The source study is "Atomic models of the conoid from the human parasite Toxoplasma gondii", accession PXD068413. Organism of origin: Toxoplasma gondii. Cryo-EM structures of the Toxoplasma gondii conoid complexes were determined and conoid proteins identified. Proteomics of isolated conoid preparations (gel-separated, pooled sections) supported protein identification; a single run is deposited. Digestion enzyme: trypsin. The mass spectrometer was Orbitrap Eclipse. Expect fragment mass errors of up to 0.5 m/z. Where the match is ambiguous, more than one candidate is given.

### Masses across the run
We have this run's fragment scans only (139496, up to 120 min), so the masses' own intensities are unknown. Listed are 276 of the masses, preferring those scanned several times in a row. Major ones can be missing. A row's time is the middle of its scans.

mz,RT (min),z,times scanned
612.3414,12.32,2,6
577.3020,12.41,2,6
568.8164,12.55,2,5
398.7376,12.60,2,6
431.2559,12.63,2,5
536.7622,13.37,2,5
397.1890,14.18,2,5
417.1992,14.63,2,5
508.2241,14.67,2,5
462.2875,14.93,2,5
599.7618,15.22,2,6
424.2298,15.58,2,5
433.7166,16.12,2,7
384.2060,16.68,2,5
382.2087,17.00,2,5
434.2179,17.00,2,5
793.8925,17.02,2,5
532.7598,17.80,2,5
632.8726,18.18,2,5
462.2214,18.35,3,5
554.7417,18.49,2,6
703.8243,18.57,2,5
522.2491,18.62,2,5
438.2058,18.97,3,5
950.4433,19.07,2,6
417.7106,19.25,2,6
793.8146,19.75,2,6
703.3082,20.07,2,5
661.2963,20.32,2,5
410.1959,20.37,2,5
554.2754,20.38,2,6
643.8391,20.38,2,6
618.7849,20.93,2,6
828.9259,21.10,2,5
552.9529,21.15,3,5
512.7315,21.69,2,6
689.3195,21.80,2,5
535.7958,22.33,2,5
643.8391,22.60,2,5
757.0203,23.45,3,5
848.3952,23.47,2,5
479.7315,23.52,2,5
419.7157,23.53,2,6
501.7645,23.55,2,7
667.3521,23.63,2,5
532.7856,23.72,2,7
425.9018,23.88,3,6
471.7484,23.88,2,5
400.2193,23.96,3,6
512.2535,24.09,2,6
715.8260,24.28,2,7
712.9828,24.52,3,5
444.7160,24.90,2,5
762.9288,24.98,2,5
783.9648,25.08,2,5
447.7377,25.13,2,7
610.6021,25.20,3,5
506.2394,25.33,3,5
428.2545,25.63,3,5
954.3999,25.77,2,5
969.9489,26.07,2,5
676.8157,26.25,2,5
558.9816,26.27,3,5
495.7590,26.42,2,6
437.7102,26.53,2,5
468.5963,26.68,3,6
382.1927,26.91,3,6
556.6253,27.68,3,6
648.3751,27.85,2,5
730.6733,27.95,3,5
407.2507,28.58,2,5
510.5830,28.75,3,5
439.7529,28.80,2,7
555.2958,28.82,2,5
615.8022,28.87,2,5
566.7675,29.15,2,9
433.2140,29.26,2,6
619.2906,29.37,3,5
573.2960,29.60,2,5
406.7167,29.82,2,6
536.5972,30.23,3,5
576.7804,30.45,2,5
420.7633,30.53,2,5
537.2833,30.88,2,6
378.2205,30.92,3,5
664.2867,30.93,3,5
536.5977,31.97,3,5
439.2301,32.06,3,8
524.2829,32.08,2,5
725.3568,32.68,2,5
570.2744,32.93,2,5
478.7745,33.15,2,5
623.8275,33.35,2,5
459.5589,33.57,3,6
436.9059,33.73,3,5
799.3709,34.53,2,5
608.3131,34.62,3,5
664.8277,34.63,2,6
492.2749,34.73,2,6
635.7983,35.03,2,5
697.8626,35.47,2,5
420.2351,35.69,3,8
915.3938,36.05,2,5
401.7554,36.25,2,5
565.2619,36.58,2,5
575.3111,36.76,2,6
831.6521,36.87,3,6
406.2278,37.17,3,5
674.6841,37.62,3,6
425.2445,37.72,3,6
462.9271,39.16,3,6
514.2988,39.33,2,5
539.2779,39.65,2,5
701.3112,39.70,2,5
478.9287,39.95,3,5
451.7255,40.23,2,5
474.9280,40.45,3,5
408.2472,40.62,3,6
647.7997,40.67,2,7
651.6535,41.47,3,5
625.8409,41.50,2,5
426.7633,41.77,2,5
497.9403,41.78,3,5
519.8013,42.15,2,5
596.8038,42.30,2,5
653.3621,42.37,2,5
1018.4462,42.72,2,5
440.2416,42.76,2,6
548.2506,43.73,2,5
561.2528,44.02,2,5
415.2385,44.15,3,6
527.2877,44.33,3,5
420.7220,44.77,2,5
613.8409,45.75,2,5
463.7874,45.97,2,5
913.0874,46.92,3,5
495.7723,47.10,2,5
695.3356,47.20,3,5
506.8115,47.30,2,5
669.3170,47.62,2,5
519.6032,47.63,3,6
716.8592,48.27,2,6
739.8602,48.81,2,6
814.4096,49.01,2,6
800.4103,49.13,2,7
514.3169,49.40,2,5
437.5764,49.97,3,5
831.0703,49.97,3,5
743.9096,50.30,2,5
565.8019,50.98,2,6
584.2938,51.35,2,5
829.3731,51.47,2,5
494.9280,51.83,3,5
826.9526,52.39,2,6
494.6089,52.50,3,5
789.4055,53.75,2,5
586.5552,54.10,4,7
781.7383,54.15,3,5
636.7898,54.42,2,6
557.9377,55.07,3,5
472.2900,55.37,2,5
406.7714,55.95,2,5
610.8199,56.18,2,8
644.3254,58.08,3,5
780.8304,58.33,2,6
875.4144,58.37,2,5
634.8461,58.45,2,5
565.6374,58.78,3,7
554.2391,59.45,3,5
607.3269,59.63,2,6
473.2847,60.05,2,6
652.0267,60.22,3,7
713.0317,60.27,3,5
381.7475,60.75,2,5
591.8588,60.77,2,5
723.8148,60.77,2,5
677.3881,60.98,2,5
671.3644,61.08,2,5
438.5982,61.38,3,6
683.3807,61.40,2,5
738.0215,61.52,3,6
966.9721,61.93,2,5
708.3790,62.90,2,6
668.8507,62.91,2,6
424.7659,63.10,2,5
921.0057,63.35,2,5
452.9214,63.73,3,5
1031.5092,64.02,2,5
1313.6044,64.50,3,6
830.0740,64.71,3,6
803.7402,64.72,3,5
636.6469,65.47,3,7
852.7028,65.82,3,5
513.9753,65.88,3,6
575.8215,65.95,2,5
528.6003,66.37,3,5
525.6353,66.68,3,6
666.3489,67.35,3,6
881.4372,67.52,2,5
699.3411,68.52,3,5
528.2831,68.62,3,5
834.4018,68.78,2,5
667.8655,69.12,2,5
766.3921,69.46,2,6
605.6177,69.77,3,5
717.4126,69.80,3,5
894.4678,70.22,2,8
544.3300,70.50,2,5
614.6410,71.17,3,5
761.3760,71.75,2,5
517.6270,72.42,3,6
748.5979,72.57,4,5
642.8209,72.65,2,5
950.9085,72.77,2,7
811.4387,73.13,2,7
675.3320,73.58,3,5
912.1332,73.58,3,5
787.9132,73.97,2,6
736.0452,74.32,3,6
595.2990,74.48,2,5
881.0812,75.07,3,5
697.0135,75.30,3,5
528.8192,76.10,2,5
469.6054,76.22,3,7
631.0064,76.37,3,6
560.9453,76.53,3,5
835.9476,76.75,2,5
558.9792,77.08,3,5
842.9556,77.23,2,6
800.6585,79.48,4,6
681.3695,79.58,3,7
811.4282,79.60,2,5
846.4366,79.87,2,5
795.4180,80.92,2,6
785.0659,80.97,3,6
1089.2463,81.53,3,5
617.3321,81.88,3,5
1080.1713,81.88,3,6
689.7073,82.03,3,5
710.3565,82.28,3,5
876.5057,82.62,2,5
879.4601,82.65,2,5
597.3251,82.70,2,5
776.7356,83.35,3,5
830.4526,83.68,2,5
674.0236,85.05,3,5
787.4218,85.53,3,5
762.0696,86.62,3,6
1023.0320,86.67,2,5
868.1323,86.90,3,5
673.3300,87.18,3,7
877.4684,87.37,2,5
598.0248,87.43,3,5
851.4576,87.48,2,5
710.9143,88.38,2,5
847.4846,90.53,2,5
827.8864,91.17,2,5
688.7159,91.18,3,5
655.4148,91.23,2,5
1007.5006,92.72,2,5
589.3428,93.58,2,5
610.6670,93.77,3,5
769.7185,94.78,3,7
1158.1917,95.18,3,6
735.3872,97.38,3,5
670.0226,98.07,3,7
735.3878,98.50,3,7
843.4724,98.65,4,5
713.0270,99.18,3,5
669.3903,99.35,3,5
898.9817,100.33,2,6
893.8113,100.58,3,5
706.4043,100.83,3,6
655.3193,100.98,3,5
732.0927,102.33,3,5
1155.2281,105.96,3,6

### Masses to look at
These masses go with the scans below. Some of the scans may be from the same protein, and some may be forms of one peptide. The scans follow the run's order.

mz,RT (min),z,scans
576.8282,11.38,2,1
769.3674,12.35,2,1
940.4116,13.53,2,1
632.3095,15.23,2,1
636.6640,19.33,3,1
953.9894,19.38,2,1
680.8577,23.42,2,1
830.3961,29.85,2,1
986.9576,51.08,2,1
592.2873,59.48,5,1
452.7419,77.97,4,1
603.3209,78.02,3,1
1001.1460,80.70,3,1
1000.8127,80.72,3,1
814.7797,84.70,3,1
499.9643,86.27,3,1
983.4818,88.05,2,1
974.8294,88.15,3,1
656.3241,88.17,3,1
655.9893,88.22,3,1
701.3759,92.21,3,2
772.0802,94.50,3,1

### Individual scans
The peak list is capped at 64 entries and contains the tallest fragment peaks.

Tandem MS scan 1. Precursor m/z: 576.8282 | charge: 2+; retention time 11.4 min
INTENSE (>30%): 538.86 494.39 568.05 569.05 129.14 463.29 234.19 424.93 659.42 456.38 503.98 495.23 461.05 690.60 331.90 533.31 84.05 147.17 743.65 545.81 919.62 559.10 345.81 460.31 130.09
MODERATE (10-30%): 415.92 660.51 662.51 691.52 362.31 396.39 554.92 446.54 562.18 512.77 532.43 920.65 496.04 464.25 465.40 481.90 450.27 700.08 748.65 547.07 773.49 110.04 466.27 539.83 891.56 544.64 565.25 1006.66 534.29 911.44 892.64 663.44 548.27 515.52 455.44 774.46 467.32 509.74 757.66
Candidates, best first:
- RVTHPVTGASK: 99%
Protein: Myosin J (TGRH88_072430, A0A7J6K1W9)
Peak identities:
mz,ion
110.04,immonium H
129.14,a1
147.17,y1
234.19,y2
345.81,b6(2+)
362.31,y4
396.39,b7(2+)
424.93,b8(2+)
460.31,b9(2+)
463.29,y5
464.25,y5 isotope
494.39,b4
503.98,b10(2+)
568.05,prec-H2O(2+)
659.42,y7
660.51,y7 isotope
690.60,b6
691.52,b6 isotope
773.49,b7-H2O
891.56,a9
919.62,b9
920.65,b9 isotope
1006.66,b10

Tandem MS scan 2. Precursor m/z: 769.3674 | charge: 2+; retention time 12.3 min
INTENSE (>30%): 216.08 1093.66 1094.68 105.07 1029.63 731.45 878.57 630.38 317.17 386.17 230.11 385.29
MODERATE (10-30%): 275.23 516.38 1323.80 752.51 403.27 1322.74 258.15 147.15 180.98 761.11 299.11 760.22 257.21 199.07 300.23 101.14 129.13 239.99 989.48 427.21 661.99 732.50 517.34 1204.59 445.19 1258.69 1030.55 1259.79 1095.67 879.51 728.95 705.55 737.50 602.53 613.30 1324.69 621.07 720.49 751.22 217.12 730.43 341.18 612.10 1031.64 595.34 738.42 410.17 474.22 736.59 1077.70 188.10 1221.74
Candidates, best first:
- SQTQSQM[Oxidation]TNLQQK: 99%
Protein: Myosin J (TGRH88_072430, A0A7J6K1W9)
Peak identities:
mz,ion
129.13,y1-H2O
147.15,y1
188.10,a2
199.07,b2-NH3
216.08,b2
257.21,y2-H2O
258.15,y2-NH3
275.23,y2
299.11,b3-H2O
317.17,b3
385.29,y3-H2O
403.27,y3
427.21,b4-H2O
445.19,b4
516.38,y4
630.38,y5
661.99,y11(2+)
731.45,y6
732.50,y6 isotope
878.57,y7
879.51,y7 isotope
989.48,y8-NH3
1093.66,y9
1204.59,y10-NH3
1221.74,y10
1322.74,y11

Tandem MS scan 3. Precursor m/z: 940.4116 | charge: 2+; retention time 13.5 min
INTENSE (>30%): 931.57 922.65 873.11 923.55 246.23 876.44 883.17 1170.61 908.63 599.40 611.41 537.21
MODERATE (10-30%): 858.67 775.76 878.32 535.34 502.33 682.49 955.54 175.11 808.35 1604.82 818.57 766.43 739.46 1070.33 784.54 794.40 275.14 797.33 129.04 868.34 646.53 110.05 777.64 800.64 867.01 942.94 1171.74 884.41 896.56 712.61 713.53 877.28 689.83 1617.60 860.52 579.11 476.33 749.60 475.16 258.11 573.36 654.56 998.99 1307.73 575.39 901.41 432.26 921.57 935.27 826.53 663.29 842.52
Candidates, best first:
- EDAGEAHSQSEGLHADAR: 99%
Protein: Myosin J (TGRH88_072430, A0A7J6K1W9)
Peak identities:
mz,ion
110.05,immonium H
175.11,y1
246.23,y2
432.26,y4
502.33,b5
573.36,b6
654.56,y12(2+)
682.49,y6
689.83,y13(2+)
739.46,y7
797.33,b8
818.57,y16(2+)
931.57,prec-H2O(2+)
955.54,y9
1170.61,y11
1171.74,y11 isotope
1307.73,y12

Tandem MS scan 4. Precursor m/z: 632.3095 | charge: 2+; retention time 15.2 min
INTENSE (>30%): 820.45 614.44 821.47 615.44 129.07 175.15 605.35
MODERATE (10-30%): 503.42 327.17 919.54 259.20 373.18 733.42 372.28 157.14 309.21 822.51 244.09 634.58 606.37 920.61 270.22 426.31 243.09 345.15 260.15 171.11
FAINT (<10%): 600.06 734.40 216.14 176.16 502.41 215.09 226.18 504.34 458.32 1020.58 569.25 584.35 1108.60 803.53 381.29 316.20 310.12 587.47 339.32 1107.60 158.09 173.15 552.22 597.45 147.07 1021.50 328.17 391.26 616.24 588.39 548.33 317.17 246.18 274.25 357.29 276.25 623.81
Candidates, best first:
- GVSTVSQGC[Carbamidomethyl]AAAR: 99%
Protein: Myosin J (TGRH88_072430, A0A7J6K1W9)
Peak identities:
mz,ion
129.07,a2
157.14,b2
175.15,y1
216.14,a3
226.18,b3-H2O
244.09,b3
246.18,y2
327.17,b4-H2O
345.15,b4
426.31,b5-H2O
548.33,y5
605.35,y6
606.37,y6 isotope
733.42,y7
734.40,y7 isotope
820.45,y8
821.47,y8 isotope
919.54,y9
920.61,y9 isotope
1020.58,y10
1021.50,y10 isotope
1107.60,y11

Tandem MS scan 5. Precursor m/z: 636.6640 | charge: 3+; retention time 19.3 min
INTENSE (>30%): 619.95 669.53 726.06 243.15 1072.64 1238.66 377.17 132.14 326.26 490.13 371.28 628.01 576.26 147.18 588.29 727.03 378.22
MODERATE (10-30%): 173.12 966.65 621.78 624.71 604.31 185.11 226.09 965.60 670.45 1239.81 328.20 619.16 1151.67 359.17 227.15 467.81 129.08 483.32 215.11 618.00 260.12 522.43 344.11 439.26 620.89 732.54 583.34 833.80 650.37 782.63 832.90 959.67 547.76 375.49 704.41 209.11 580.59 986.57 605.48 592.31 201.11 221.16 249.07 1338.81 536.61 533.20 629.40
Candidates, best first:
- NQTIIVSGESGAGKTETSK via the M+1 peak: 99%
Protein: Myosin J (TGRH88_072430, A0A7J6K1W9)
Peak identities:
mz,ion
129.08,y1-H2O
147.18,y1
215.11,a2
226.09,b2-NH3
243.15,b2
344.11,b3
439.26,b4-H2O
483.32,y10(2+)
547.76,y11(2+)
576.26,y12(2+)
619.95,y13(2+)
669.53,y14(2+) or b6
726.06,y15(2+)
732.54,y7-H2O
782.63,y16(2+)
832.90,y17(2+)
965.60,y10
1151.67,y12
1238.66,y13
1239.81,y13 isotope

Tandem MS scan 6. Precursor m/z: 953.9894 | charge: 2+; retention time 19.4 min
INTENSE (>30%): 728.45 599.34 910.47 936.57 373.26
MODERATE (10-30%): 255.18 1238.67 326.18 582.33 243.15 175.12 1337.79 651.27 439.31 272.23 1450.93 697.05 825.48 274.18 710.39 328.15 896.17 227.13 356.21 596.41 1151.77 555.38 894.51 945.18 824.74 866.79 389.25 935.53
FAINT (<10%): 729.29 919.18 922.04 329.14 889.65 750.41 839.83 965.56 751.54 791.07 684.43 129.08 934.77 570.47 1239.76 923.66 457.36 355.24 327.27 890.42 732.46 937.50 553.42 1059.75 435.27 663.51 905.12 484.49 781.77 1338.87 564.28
Candidates, best first:
- NQTIIVSGESGAGKTETSK: 90%
Protein: Myosin J (TGRH88_072430, A0A7J6K1W9)
Peak identities:
mz,ion
129.08,y1-H2O
243.15,b2
326.18,b3-H2O
439.31,b4-H2O
457.36,b4
553.42,b5-NH3
570.47,b5
728.45,a7
732.46,y7-H2O
750.41,y7
945.18,prec-H2O(2+)
965.56,y10
1151.77,y12
1238.67,y13
1239.76,y13 isotope
1337.79,y14
1338.87,y14 isotope
1450.93,y15

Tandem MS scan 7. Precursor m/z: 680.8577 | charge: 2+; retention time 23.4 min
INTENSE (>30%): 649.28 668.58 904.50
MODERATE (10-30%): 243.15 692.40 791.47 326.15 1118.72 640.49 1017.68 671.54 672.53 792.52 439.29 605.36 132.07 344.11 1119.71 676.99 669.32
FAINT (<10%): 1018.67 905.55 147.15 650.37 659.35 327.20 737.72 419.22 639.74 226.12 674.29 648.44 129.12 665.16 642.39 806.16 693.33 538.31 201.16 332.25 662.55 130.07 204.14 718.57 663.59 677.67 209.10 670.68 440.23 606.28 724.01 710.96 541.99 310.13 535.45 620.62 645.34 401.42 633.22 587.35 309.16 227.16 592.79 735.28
Compared with scan 6, the neutral mass is about 546.26 Da lighter. Shared peaks include scan 6's b2. Shifted by that mass: scan 6's y7 to 204.14 (y2 here), y10 to 419.22 (y5 here), y12 to 605.36 (y7 here), y13 to 692.40 (y8 here), y14 to 791.47 (y9 here).
Candidates, best first:
- NQTIIVSGESGAGK: 99%
Protein: Myosin J (TGRH88_072430, A0A7J6K1W9)
Peak identities:
mz,ion
129.12,y1-H2O
147.15,y1
204.14,y2
226.12,b2-NH3
243.15,b2
326.15,b3-H2O
332.25,y4
344.11,b3
419.22,y5
439.29,b4-H2O
587.35,y7-H2O
605.36,y7
606.28,y7 isotope
669.32,b6
674.29,y8-H2O
692.40,y8
693.33,y8 isotope
791.47,y9
792.52,y9 isotope
904.50,y10
905.55,y10 isotope
1017.68,y11
1018.67,y11 isotope
1118.72,y12
1119.71,y12 isotope

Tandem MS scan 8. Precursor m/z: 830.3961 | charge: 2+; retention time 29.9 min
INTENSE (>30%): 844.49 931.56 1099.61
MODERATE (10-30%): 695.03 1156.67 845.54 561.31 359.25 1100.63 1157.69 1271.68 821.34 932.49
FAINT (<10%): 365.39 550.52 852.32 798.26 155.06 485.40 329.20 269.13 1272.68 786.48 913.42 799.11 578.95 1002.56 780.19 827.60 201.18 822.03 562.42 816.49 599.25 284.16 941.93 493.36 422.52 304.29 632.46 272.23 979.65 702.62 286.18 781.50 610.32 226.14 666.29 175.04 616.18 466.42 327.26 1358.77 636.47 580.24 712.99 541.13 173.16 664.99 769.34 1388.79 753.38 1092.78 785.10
Candidates, best first:
- LSTSDGPASPSVSDSPR: 99%
Protein: Myosin J (TGRH88_072430, A0A7J6K1W9)
Peak identities:
mz,ion
173.16,a2
175.04,y1
201.18,b2
272.23,y2
284.16,b3-H2O
359.25,y3
466.42,y9(2+)
550.52,y11(2+)
561.31,y5 or b6
578.95,y12(2+)
636.47,y13(2+)
816.49,b9
821.34,prec-H2O(2+)
844.49,y8
845.54,y8 isotope
931.56,y9
932.49,y9 isotope
1002.56,y10
1099.61,y11
1100.63,y11 isotope
1156.67,y12
1157.69,y12 isotope
1271.68,y13
1272.68,y13 isotope
1358.77,y14
1388.79,b15

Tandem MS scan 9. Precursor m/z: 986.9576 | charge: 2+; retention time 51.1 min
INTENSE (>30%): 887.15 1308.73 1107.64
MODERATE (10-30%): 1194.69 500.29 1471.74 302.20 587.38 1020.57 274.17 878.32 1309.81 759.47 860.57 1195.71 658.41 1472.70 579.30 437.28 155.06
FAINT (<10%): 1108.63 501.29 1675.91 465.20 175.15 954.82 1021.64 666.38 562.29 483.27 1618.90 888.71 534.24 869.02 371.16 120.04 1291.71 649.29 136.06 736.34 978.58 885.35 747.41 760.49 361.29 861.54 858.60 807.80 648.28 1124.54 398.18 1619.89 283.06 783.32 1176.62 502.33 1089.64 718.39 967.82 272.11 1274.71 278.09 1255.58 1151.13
Candidates, best first:
- LSPGFYNSSC[Carbamidomethyl]TTASPEVR: 99%
Protein: Myosin J (TGRH88_072430, A0A7J6K1W9)
Peak identities:
mz,ion
120.04,immonium F
136.06,immonium Y
175.15,y1
274.17,y2
483.27,y4-NH3
500.29,y4
501.29,y4 isotope
587.38,y5
658.41,y6
736.34,y13(2+)
759.47,y7
760.49,y7 isotope
860.57,y8
861.54,y8 isotope
887.15,y16(2+)
1020.57,y9
1021.64,y9 isotope
1089.64,y10-H2O
1107.64,y10
1108.63,y10 isotope
1176.62,y11-H2O
1194.69,y11
1195.71,y11 isotope
1291.71,y12-NH3
1308.73,y12
1309.81,y12 isotope
1471.74,y13
1472.70,y13 isotope
1618.90,y14
1619.89,y14 isotope
1675.91,y15

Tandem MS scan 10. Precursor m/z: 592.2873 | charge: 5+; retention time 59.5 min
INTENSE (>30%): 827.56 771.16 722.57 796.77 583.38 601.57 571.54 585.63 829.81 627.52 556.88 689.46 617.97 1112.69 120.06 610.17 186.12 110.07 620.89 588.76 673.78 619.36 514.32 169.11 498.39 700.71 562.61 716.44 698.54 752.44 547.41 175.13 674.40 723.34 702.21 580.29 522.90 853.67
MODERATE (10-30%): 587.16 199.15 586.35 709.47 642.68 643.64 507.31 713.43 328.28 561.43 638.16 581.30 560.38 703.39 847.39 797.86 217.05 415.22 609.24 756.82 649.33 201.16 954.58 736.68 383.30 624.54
Candidates, best first:
- GQTNAVSSFHGSPFPPPHPFAVAEDAHR: 99%
Protein: Myosin J (TGRH88_072430, A0A7J6K1W9)
Peak identities:
mz,ion
110.07,immonium H
120.06,immonium F
175.13,y1
186.12,b2
383.30,y3
498.39,y4
571.54,b6
627.52,y5
698.54,y6
709.47,b14(2+)
771.16,y14(2+)
796.77,y22(3+)
829.81,y23(3+)
1112.69,y10

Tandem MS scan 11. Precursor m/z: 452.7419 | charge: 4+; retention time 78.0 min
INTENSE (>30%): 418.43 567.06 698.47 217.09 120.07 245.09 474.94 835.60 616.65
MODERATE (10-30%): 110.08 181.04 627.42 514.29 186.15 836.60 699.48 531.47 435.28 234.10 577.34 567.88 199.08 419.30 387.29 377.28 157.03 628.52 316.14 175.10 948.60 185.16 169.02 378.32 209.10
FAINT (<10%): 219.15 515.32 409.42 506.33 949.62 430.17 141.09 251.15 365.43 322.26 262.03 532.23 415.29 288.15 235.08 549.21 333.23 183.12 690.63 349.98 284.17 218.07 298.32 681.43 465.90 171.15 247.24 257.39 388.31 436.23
Candidates, best first:
- DEANFVALIHALHTTR: 99%
Protein: Myosin J (TGRH88_072430, A0A7J6K1W9)
Peak identities:
mz,ion
110.08,immonium H
120.07,immonium F
175.10,y1
217.09,a2
245.09,b2
288.15,a3
316.14,b3
349.98,y6(2+)
377.28,y3
418.43,y7(2+)
430.17,b4
465.90,y8-H2O(2+)
474.94,y8(2+)
514.29,y4
515.32,y4 isotope
531.47,y9(2+)
567.06,y10(2+)
577.34,b5
616.65,y11(2+)
627.42,y5
628.52,y5 isotope
698.47,y6
699.48,y6 isotope
835.60,y7
836.60,y7 isotope
948.60,y8
949.62,y8 isotope

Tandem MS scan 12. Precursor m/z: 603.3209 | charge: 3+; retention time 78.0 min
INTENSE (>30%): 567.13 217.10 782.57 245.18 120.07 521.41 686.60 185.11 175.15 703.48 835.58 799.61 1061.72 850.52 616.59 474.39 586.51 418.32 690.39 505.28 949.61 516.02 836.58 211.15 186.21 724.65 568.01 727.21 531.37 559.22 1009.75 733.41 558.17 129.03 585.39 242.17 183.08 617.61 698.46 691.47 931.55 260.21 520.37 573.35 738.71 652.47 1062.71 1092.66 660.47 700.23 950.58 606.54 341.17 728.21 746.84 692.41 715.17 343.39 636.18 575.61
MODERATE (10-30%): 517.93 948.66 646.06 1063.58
Same neutral mass as scan 11, at another charge and at about the same time. Recurring here: scan 11's b2, y1, y6, y7, y8, y9(2+), y10(2+) and y11(2+).
Candidates, best first:
- DEANFVALIHALHTTR: 99%
Protein: Myosin J (TGRH88_072430, A0A7J6K1W9)
Peak identities:
mz,ion
120.07,immonium F
175.15,y1
217.10,a2
245.18,b2
531.37,y9(2+)
567.13,y10(2+)
616.59,y11(2+)
690.39,y12(2+)
698.46,y6
782.57,y14(2+)
835.58,y7
948.66,y8
1061.72,y9
1062.71,y9 isotope

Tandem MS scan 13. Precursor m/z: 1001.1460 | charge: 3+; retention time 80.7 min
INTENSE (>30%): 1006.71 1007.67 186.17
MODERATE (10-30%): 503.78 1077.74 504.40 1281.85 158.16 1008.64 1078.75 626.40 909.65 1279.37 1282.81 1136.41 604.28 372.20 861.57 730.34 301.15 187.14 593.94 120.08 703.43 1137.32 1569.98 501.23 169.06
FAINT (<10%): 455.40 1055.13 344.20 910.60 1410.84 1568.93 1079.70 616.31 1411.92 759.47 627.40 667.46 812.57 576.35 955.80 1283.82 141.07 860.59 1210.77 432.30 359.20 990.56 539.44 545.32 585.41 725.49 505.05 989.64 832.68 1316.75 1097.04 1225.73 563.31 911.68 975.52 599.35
Candidates, best first:
- NADAEDNPYTLEVSAEGFAPPSVGHALTK via the M+1 peak: 99%
Protein: Myosin J (TGRH88_072430, A0A7J6K1W9)
Peak identities:
mz,ion
120.08,immonium F
158.16,a2
169.06,b2-NH3
186.17,b2
301.15,b3
344.20,a4 or y3-NH3
372.20,b4
432.30,y4
455.40,y9(2+)
501.23,b5
503.78,y10(2+)
539.44,y11(2+)
599.35,b6-NH3
616.31,b6
626.40,y6
627.40,y6 isotope
667.46,b12(2+)
725.49,y7
730.34,b7
812.57,y8
860.59,b16(2+)
909.65,y9
910.60,y9 isotope
955.80,y19(2+)
990.56,b9
1006.71,y10
1007.67,y10 isotope
1077.74,y11
1078.75,y11 isotope
1136.41,y22(2+)
1281.85,y13
1282.81,y13 isotope
1316.75,b12-NH3
1410.84,y14
1411.92,y14 isotope
1568.93,y16
1569.98,y16 isotope

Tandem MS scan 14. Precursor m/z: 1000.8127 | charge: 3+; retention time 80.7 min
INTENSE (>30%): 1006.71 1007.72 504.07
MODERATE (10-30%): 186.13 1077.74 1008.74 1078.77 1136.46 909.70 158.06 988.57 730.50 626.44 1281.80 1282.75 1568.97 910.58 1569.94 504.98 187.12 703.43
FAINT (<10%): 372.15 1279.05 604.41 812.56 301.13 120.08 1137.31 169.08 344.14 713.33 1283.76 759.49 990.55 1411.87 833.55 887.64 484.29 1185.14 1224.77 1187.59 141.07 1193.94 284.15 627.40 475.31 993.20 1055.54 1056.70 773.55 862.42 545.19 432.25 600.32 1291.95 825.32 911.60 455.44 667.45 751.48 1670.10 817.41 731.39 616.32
Candidates, best first:
- NADAEDNPYTLEVSAEGFAPPSVGHALTK: 99%
Protein: Myosin J (TGRH88_072430, A0A7J6K1W9)
Peak identities:
mz,ion
120.08,immonium F
169.08,b2-NH3
186.13,b2
284.15,b3-NH3
301.13,b3
372.15,b4
432.25,y4
455.44,y9(2+)
484.29,b5-NH3
504.07,y10(2+)
616.32,b6
626.44,y6
627.40,y6 isotope
667.45,b12(2+)
713.33,b7-NH3
730.50,b7
731.39,b7 isotope
751.48,b14-H2O(2+)
812.56,y8
909.70,y9
988.57,y10-H2O
990.55,b9
1006.71,y10
1007.72,y10 isotope
1077.74,y11
1078.77,y11 isotope
1136.46,y22(2+)
1187.59,b11-NH3
1224.77,y12
1281.80,y13
1282.75,y13 isotope
1568.97,y16
1569.94,y16 isotope

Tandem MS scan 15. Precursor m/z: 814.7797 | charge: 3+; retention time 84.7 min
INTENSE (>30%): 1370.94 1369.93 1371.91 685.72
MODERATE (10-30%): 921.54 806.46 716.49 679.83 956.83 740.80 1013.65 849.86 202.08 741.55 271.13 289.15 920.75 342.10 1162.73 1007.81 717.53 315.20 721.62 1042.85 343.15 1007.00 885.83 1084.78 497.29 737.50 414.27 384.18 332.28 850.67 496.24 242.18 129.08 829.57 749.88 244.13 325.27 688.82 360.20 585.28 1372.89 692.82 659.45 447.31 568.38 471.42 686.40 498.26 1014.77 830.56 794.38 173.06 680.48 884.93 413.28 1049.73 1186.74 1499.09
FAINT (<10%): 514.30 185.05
Candidates, best first:
- SNSAATAAASLQPSTAALLGLVDGKK: 99%
Protein: Myosin J (TGRH88_072430, A0A7J6K1W9)
Peak identities:
mz,ion
185.05,b2-NH3
202.08,b2
271.13,b3-H2O
289.15,b3
315.20,y3-NH3
332.28,y3
342.10,b4-H2O
360.20,b4
413.28,b5-H2O
447.31,y4
514.30,b6-H2O
585.28,b7-H2O
659.45,y6
679.83,b15(2+)
685.72,y14(2+)
716.49,y7
749.88,y15(2+)
806.46,y16(2+)
829.57,y8
849.86,y17(2+)
884.93,y18(2+)
920.75,y19(2+)
1007.00,y21(2+)
1013.65,y10
1014.77,y10 isotope
1084.78,y11 or b24(2+)
1369.93,y14
1370.94,y14 isotope

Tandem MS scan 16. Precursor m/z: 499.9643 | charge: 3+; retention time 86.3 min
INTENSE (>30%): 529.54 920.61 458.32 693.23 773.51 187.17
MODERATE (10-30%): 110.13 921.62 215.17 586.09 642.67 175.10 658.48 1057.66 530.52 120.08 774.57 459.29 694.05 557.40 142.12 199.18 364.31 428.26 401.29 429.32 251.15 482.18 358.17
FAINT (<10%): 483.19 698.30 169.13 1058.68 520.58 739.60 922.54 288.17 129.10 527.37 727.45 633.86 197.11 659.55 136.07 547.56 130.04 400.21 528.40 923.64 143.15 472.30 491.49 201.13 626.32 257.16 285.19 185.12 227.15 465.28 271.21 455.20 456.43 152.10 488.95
Candidates, best first:
- LTLLHFDTVGLLR: 99%
Protein: Myosin J (TGRH88_072430, A0A7J6K1W9)
Peak identities:
mz,ion
110.13,immonium H
120.08,immonium F
175.10,y1
187.17,a2
197.11,b2-H2O
201.13,y3(2+)
215.17,b2
271.21,y2-NH3
288.17,y2
401.29,y3
458.32,y4
459.29,y4 isotope
529.54,y9(2+)
557.40,y5
586.09,y10(2+)
642.67,y11(2+)
658.48,y6
659.55,y6 isotope
693.23,y12(2+)
773.51,y7
774.57,y7 isotope
920.61,y8
921.62,y8 isotope
1057.66,y9
1058.68,y9 isotope

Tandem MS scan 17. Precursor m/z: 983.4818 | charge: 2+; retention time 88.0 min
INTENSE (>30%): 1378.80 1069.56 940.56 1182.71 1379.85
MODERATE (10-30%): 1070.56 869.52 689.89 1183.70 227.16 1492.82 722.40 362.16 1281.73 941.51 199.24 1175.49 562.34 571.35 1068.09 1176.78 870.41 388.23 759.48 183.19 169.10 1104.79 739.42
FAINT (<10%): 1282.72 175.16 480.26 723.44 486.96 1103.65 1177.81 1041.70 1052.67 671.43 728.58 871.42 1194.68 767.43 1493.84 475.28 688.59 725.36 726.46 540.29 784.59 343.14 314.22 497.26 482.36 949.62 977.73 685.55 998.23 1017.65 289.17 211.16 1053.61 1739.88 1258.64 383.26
Candidates, best first:
- ILSC[Carbamidomethyl]NPVLEAFC[Carbamidomethyl]NATTR: 99%
Protein: Myosin J (TGRH88_072430, A0A7J6K1W9)
Peak identities:
mz,ion
175.16,y1
199.24,a2
227.16,b2
314.22,b3
562.34,y5
571.35,b5-NH3
685.55,b6
689.89,y12(2+)
722.40,y6
723.44,y6 isotope
767.43,b7-NH3
784.59,b7
869.52,y7
870.41,y7 isotope
940.56,y8
941.51,y8 isotope
1069.56,y9
1070.56,y9 isotope
1182.71,y10
1183.70,y10 isotope
1281.73,y11
1282.72,y11 isotope
1378.80,y12
1379.85,y12 isotope
1492.82,y13
1493.84,y13 isotope
1739.88,y15

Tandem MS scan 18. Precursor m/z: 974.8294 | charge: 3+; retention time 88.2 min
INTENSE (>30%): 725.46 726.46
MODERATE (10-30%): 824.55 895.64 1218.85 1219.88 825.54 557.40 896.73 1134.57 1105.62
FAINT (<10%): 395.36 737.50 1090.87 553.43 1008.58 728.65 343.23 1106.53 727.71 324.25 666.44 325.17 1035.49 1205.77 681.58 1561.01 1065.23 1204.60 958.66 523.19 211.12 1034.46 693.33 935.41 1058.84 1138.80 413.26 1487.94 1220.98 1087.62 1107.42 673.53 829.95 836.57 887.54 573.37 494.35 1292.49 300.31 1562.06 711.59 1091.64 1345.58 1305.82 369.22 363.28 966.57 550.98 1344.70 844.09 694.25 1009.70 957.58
Candidates, best first:
- EGIIC[Carbamidomethyl]C[Carbamidomethyl]SDVAVSAPSASPLLAVPAPSTPR: 99%
Protein: Myosin J (TGRH88_072430, A0A7J6K1W9)
Peak identities:
mz,ion
300.31,b3
363.28,y7(2+)
395.36,b4-H2O
413.26,b4
553.43,b10(2+)
557.40,y5
573.37,b5
725.46,y7
726.46,y7 isotope
824.55,y8
825.54,y8 isotope
844.09,b17-H2O(2+)
895.64,y9
896.73,y9 isotope
935.41,b8
1008.58,y10
1009.70,y10 isotope
1034.46,b9
1087.62,b10-H2O
1090.87,b22-H2O(2+)
1105.62,b10
1106.53,b10 isotope
1204.60,b11
1218.85,y12
1219.88,y12 isotope
1305.82,y13
1344.70,b13-H2O
1561.01,y16
1562.06,y16 isotope

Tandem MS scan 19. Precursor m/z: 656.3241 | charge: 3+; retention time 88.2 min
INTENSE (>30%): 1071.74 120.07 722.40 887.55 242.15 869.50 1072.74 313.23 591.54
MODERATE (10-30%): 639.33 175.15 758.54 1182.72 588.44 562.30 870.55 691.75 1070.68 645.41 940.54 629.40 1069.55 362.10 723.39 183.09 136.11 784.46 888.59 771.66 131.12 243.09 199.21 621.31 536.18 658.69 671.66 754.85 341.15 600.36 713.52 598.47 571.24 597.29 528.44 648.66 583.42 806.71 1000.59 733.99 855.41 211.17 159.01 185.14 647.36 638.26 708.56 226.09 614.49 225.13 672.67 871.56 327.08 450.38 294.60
Candidates, best first:
- ILSC[Carbamidomethyl]NPVLEAFC[Carbamidomethyl]NATTR via the M+1 peak: 99%
Protein: Myosin J (TGRH88_072430, A0A7J6K1W9)
Peak identities:
mz,ion
120.07,immonium F
175.15,y1
199.21,a2
562.30,y5
588.44,b5
591.54,y10(2+)
722.40,y6
723.39,y6 isotope
784.46,b7
869.50,y7
887.55,b16-H2O(2+)
940.54,y8
1069.55,y9
1182.72,y10

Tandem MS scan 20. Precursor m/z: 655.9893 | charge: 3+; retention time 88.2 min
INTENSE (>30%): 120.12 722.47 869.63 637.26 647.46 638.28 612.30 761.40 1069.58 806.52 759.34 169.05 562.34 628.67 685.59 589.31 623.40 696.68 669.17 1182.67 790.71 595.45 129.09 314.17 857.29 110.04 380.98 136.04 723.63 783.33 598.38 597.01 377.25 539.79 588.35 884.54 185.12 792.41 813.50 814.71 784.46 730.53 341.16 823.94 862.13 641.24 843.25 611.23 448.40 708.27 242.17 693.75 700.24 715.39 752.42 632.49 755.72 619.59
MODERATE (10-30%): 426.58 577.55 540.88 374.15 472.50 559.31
The same neutral mass as scan 17, at another charge and at about the same time. Shared peaks include scan 17's b3, y5, y6, y7, y9 and y10.
Candidates, best first:
- ILSC[Carbamidomethyl]NPVLEAFC[Carbamidomethyl]NATTR: 99%
Protein: Myosin J (TGRH88_072430, A0A7J6K1W9)
Peak identities:
mz,ion
120.12,immonium F
314.17,b3
377.25,y3
426.58,y7-H2O(2+)
448.40,y4
562.34,y5
588.35,b5
722.47,y6
723.63,y6 isotope
869.63,y7
1069.58,y9
1182.67,y10

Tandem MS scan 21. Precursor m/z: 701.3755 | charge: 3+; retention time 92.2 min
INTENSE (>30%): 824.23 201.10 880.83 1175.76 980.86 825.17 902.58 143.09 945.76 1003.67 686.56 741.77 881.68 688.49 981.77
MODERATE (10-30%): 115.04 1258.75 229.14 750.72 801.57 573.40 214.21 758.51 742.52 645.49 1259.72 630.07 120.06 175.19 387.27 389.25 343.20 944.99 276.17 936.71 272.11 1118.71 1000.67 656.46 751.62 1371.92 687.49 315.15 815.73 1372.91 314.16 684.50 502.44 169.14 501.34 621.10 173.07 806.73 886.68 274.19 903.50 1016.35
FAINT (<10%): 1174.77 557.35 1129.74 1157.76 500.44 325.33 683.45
Candidates, best first:
- AAAELFQIEENKIEEVLR: 99%
Protein: Myosin J (TGRH88_072430, A0A7J6K1W9)
Peak identities:
mz,ion
120.06,immonium F
143.09,b2
175.19,y1
214.21,b3
343.20,b4
387.27,y3
630.07,y10(2+)
645.49,y5
686.56,y11(2+)
750.72,y12(2+)
758.51,y6
824.23,y13(2+)
880.83,y14(2+)
886.68,y7
944.99,y15(2+)
980.86,y16(2+)
1000.67,y8
1016.35,y17(2+)
1129.74,y9
1258.75,y10
1259.72,y10 isotope
1371.92,y11
1372.91,y11 isotope

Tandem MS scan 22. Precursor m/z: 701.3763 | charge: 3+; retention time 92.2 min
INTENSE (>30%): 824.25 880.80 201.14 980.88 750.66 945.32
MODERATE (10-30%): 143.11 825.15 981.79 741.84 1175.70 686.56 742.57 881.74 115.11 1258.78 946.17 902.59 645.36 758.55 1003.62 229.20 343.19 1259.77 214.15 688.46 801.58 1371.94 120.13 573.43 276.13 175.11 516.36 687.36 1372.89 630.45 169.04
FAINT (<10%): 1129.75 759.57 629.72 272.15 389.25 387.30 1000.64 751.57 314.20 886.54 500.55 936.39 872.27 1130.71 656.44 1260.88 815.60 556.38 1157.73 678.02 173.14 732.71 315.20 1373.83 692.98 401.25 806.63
The same precursor as scan 21 and at about the same time. Shared peaks include scan 21's y10, y10(2+), y11(2+), y12(2+), y13(2+), y14(2+), y15(2+) and y16(2+).
Candidates, best first:
- AAAELFQIEENKIEEVLR: 99%
Protein: Myosin J (TGRH88_072430, A0A7J6K1W9)
Peak identities:
mz,ion
115.11,a2
120.13,immonium F
143.11,b2
175.11,y1
214.15,b3
343.19,b4
387.30,y3
516.36,y4
556.38,y9-H2O(2+)
629.72,y10(2+)
645.36,y5
686.56,y11(2+)
750.66,y12(2+)
758.55,y6
759.57,y6 isotope
824.25,y13(2+)
880.80,y14(2+)
886.54,y7
945.32,y15(2+)
980.88,y16(2+)
1000.64,y8
1129.75,y9
1130.71,y9 isotope
1258.78,y10
1259.77,y10 isotope

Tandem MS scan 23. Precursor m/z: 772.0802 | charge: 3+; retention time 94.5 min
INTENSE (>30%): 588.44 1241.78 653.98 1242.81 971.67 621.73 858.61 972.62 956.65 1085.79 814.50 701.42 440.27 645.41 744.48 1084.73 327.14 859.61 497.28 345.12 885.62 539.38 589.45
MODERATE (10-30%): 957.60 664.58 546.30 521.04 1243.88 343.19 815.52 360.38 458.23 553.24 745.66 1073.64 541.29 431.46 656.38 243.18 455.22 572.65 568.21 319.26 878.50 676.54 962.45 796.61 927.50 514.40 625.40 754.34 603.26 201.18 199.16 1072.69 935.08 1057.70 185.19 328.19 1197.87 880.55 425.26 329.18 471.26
Relative to scan 15, this peptide measures about 128.10 Da lighter. Moved by the same mass: scan 15's y4 to 319.26 (y3 here), y7 to 588.44 (y6 here), y8 to 701.42 (y7 here), y10 to 885.62 (y9 here), y14 to 1241.78 (y13 here).
Candidates, best first:
- SNSAATAAASLQPSTAALLGLVDGK: 99%
Protein: Myosin J (TGRH88_072430, A0A7J6K1W9)
Peak identities:
mz,ion
185.19,b2-NH3
319.26,y3
343.19,b4-NH3
514.40,y5-NH3 or b6-H2O
588.44,y6
589.45,y6 isotope
603.26,b7
621.73,y13(2+)
656.38,b8-H2O
676.54,y14-H2O(2+)
701.42,y7
796.61,y8-H2O
814.50,y8
815.52,y8 isotope
885.62,y9
927.50,b11-H2O
956.65,y10
957.60,y10 isotope
1057.70,y11
1073.64,b12
1084.73,b24(2+)
1241.78,y13
1242.81,y13 isotope

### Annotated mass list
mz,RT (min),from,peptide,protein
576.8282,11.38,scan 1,RVTHPVTGASK,Myosin J (A0A7J6K1W9)
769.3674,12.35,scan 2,SQTQSQM[Oxidation]TNLQQK,Myosin J (A0A7J6K1W9)
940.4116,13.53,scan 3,EDAGEAHSQSEGLHADAR,Myosin J (A0A7J6K1W9)
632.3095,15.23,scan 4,GVSTVSQGC[Carbamidomethyl]AAAR,Myosin J (A0A7J6K1W9)
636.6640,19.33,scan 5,NQTIIVSGESGAGKTETSK via the M+1 peak,Myosin J (A0A7J6K1W9)
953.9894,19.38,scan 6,NQTIIVSGESGAGKTETSK,Myosin J (A0A7J6K1W9)
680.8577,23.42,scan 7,NQTIIVSGESGAGK,Myosin J (A0A7J6K1W9)
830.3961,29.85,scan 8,LSTSDGPASPSVSDSPR,Myosin J (A0A7J6K1W9)
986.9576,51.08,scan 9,LSPGFYNSSC[Carbamidomethyl]TTASPEVR,Myosin J (A0A7J6K1W9)
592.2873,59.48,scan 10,GQTNAVSSFHGSPFPPPHPFAVAEDAHR,Myosin J (A0A7J6K1W9)
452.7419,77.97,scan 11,DEANFVALIHALHTTR,Myosin J (A0A7J6K1W9)
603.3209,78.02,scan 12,DEANFVALIHALHTTR,Myosin J (A0A7J6K1W9)
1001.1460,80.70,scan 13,NADAEDNPYTLEVSAEGFAPPSVGHALTK via the M+1 peak,Myosin J (A0A7J6K1W9)
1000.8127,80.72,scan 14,NADAEDNPYTLEVSAEGFAPPSVGHALTK,Myosin J (A0A7J6K1W9)
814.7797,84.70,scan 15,SNSAATAAASLQPSTAALLGLVDGKK,Myosin J (A0A7J6K1W9)
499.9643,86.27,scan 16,LTLLHFDTVGLLR,Myosin J (A0A7J6K1W9)
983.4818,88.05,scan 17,ILSC[Carbamidomethyl]NPVLEAFC[Carbamidomethyl]NATTR,Myosin J (A0A7J6K1W9)
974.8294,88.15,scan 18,EGIIC[Carbamidomethyl]C[Carbamidomethyl]SDVAVSAPSASPLLAVPAPSTPR,Myosin J (A0A7J6K1W9)
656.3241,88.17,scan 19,ILSC[Carbamidomethyl]NPVLEAFC[Carbamidomethyl]NATTR via the M+1 peak,Myosin J (A0A7J6K1W9)
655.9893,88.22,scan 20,ILSC[Carbamidomethyl]NPVLEAFC[Carbamidomethyl]NATTR,Myosin J (A0A7J6K1W9)
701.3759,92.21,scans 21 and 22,AAAELFQIEENKIEEVLR,Myosin J (A0A7J6K1W9)
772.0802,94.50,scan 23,SNSAATAAASLQPSTAALLGLVDGK,Myosin J (A0A7J6K1W9)

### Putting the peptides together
- Scans 1, 2, 3, 4, 5, 6, 7, 8, 9, 10, 11, 12, 13, 14, 15, 16, 17, 18, 19, 20, 21, 22 and 23: 17 peptides of Myosin J (TGRH88_072430, A0A7J6K1W9). These scans cover residues 114-131, 141-186, 288-341, 349-367, 421-450, 461-473, 582-597, 655-672, 682-699, 830-871 and 875-885 of its 2592 residues.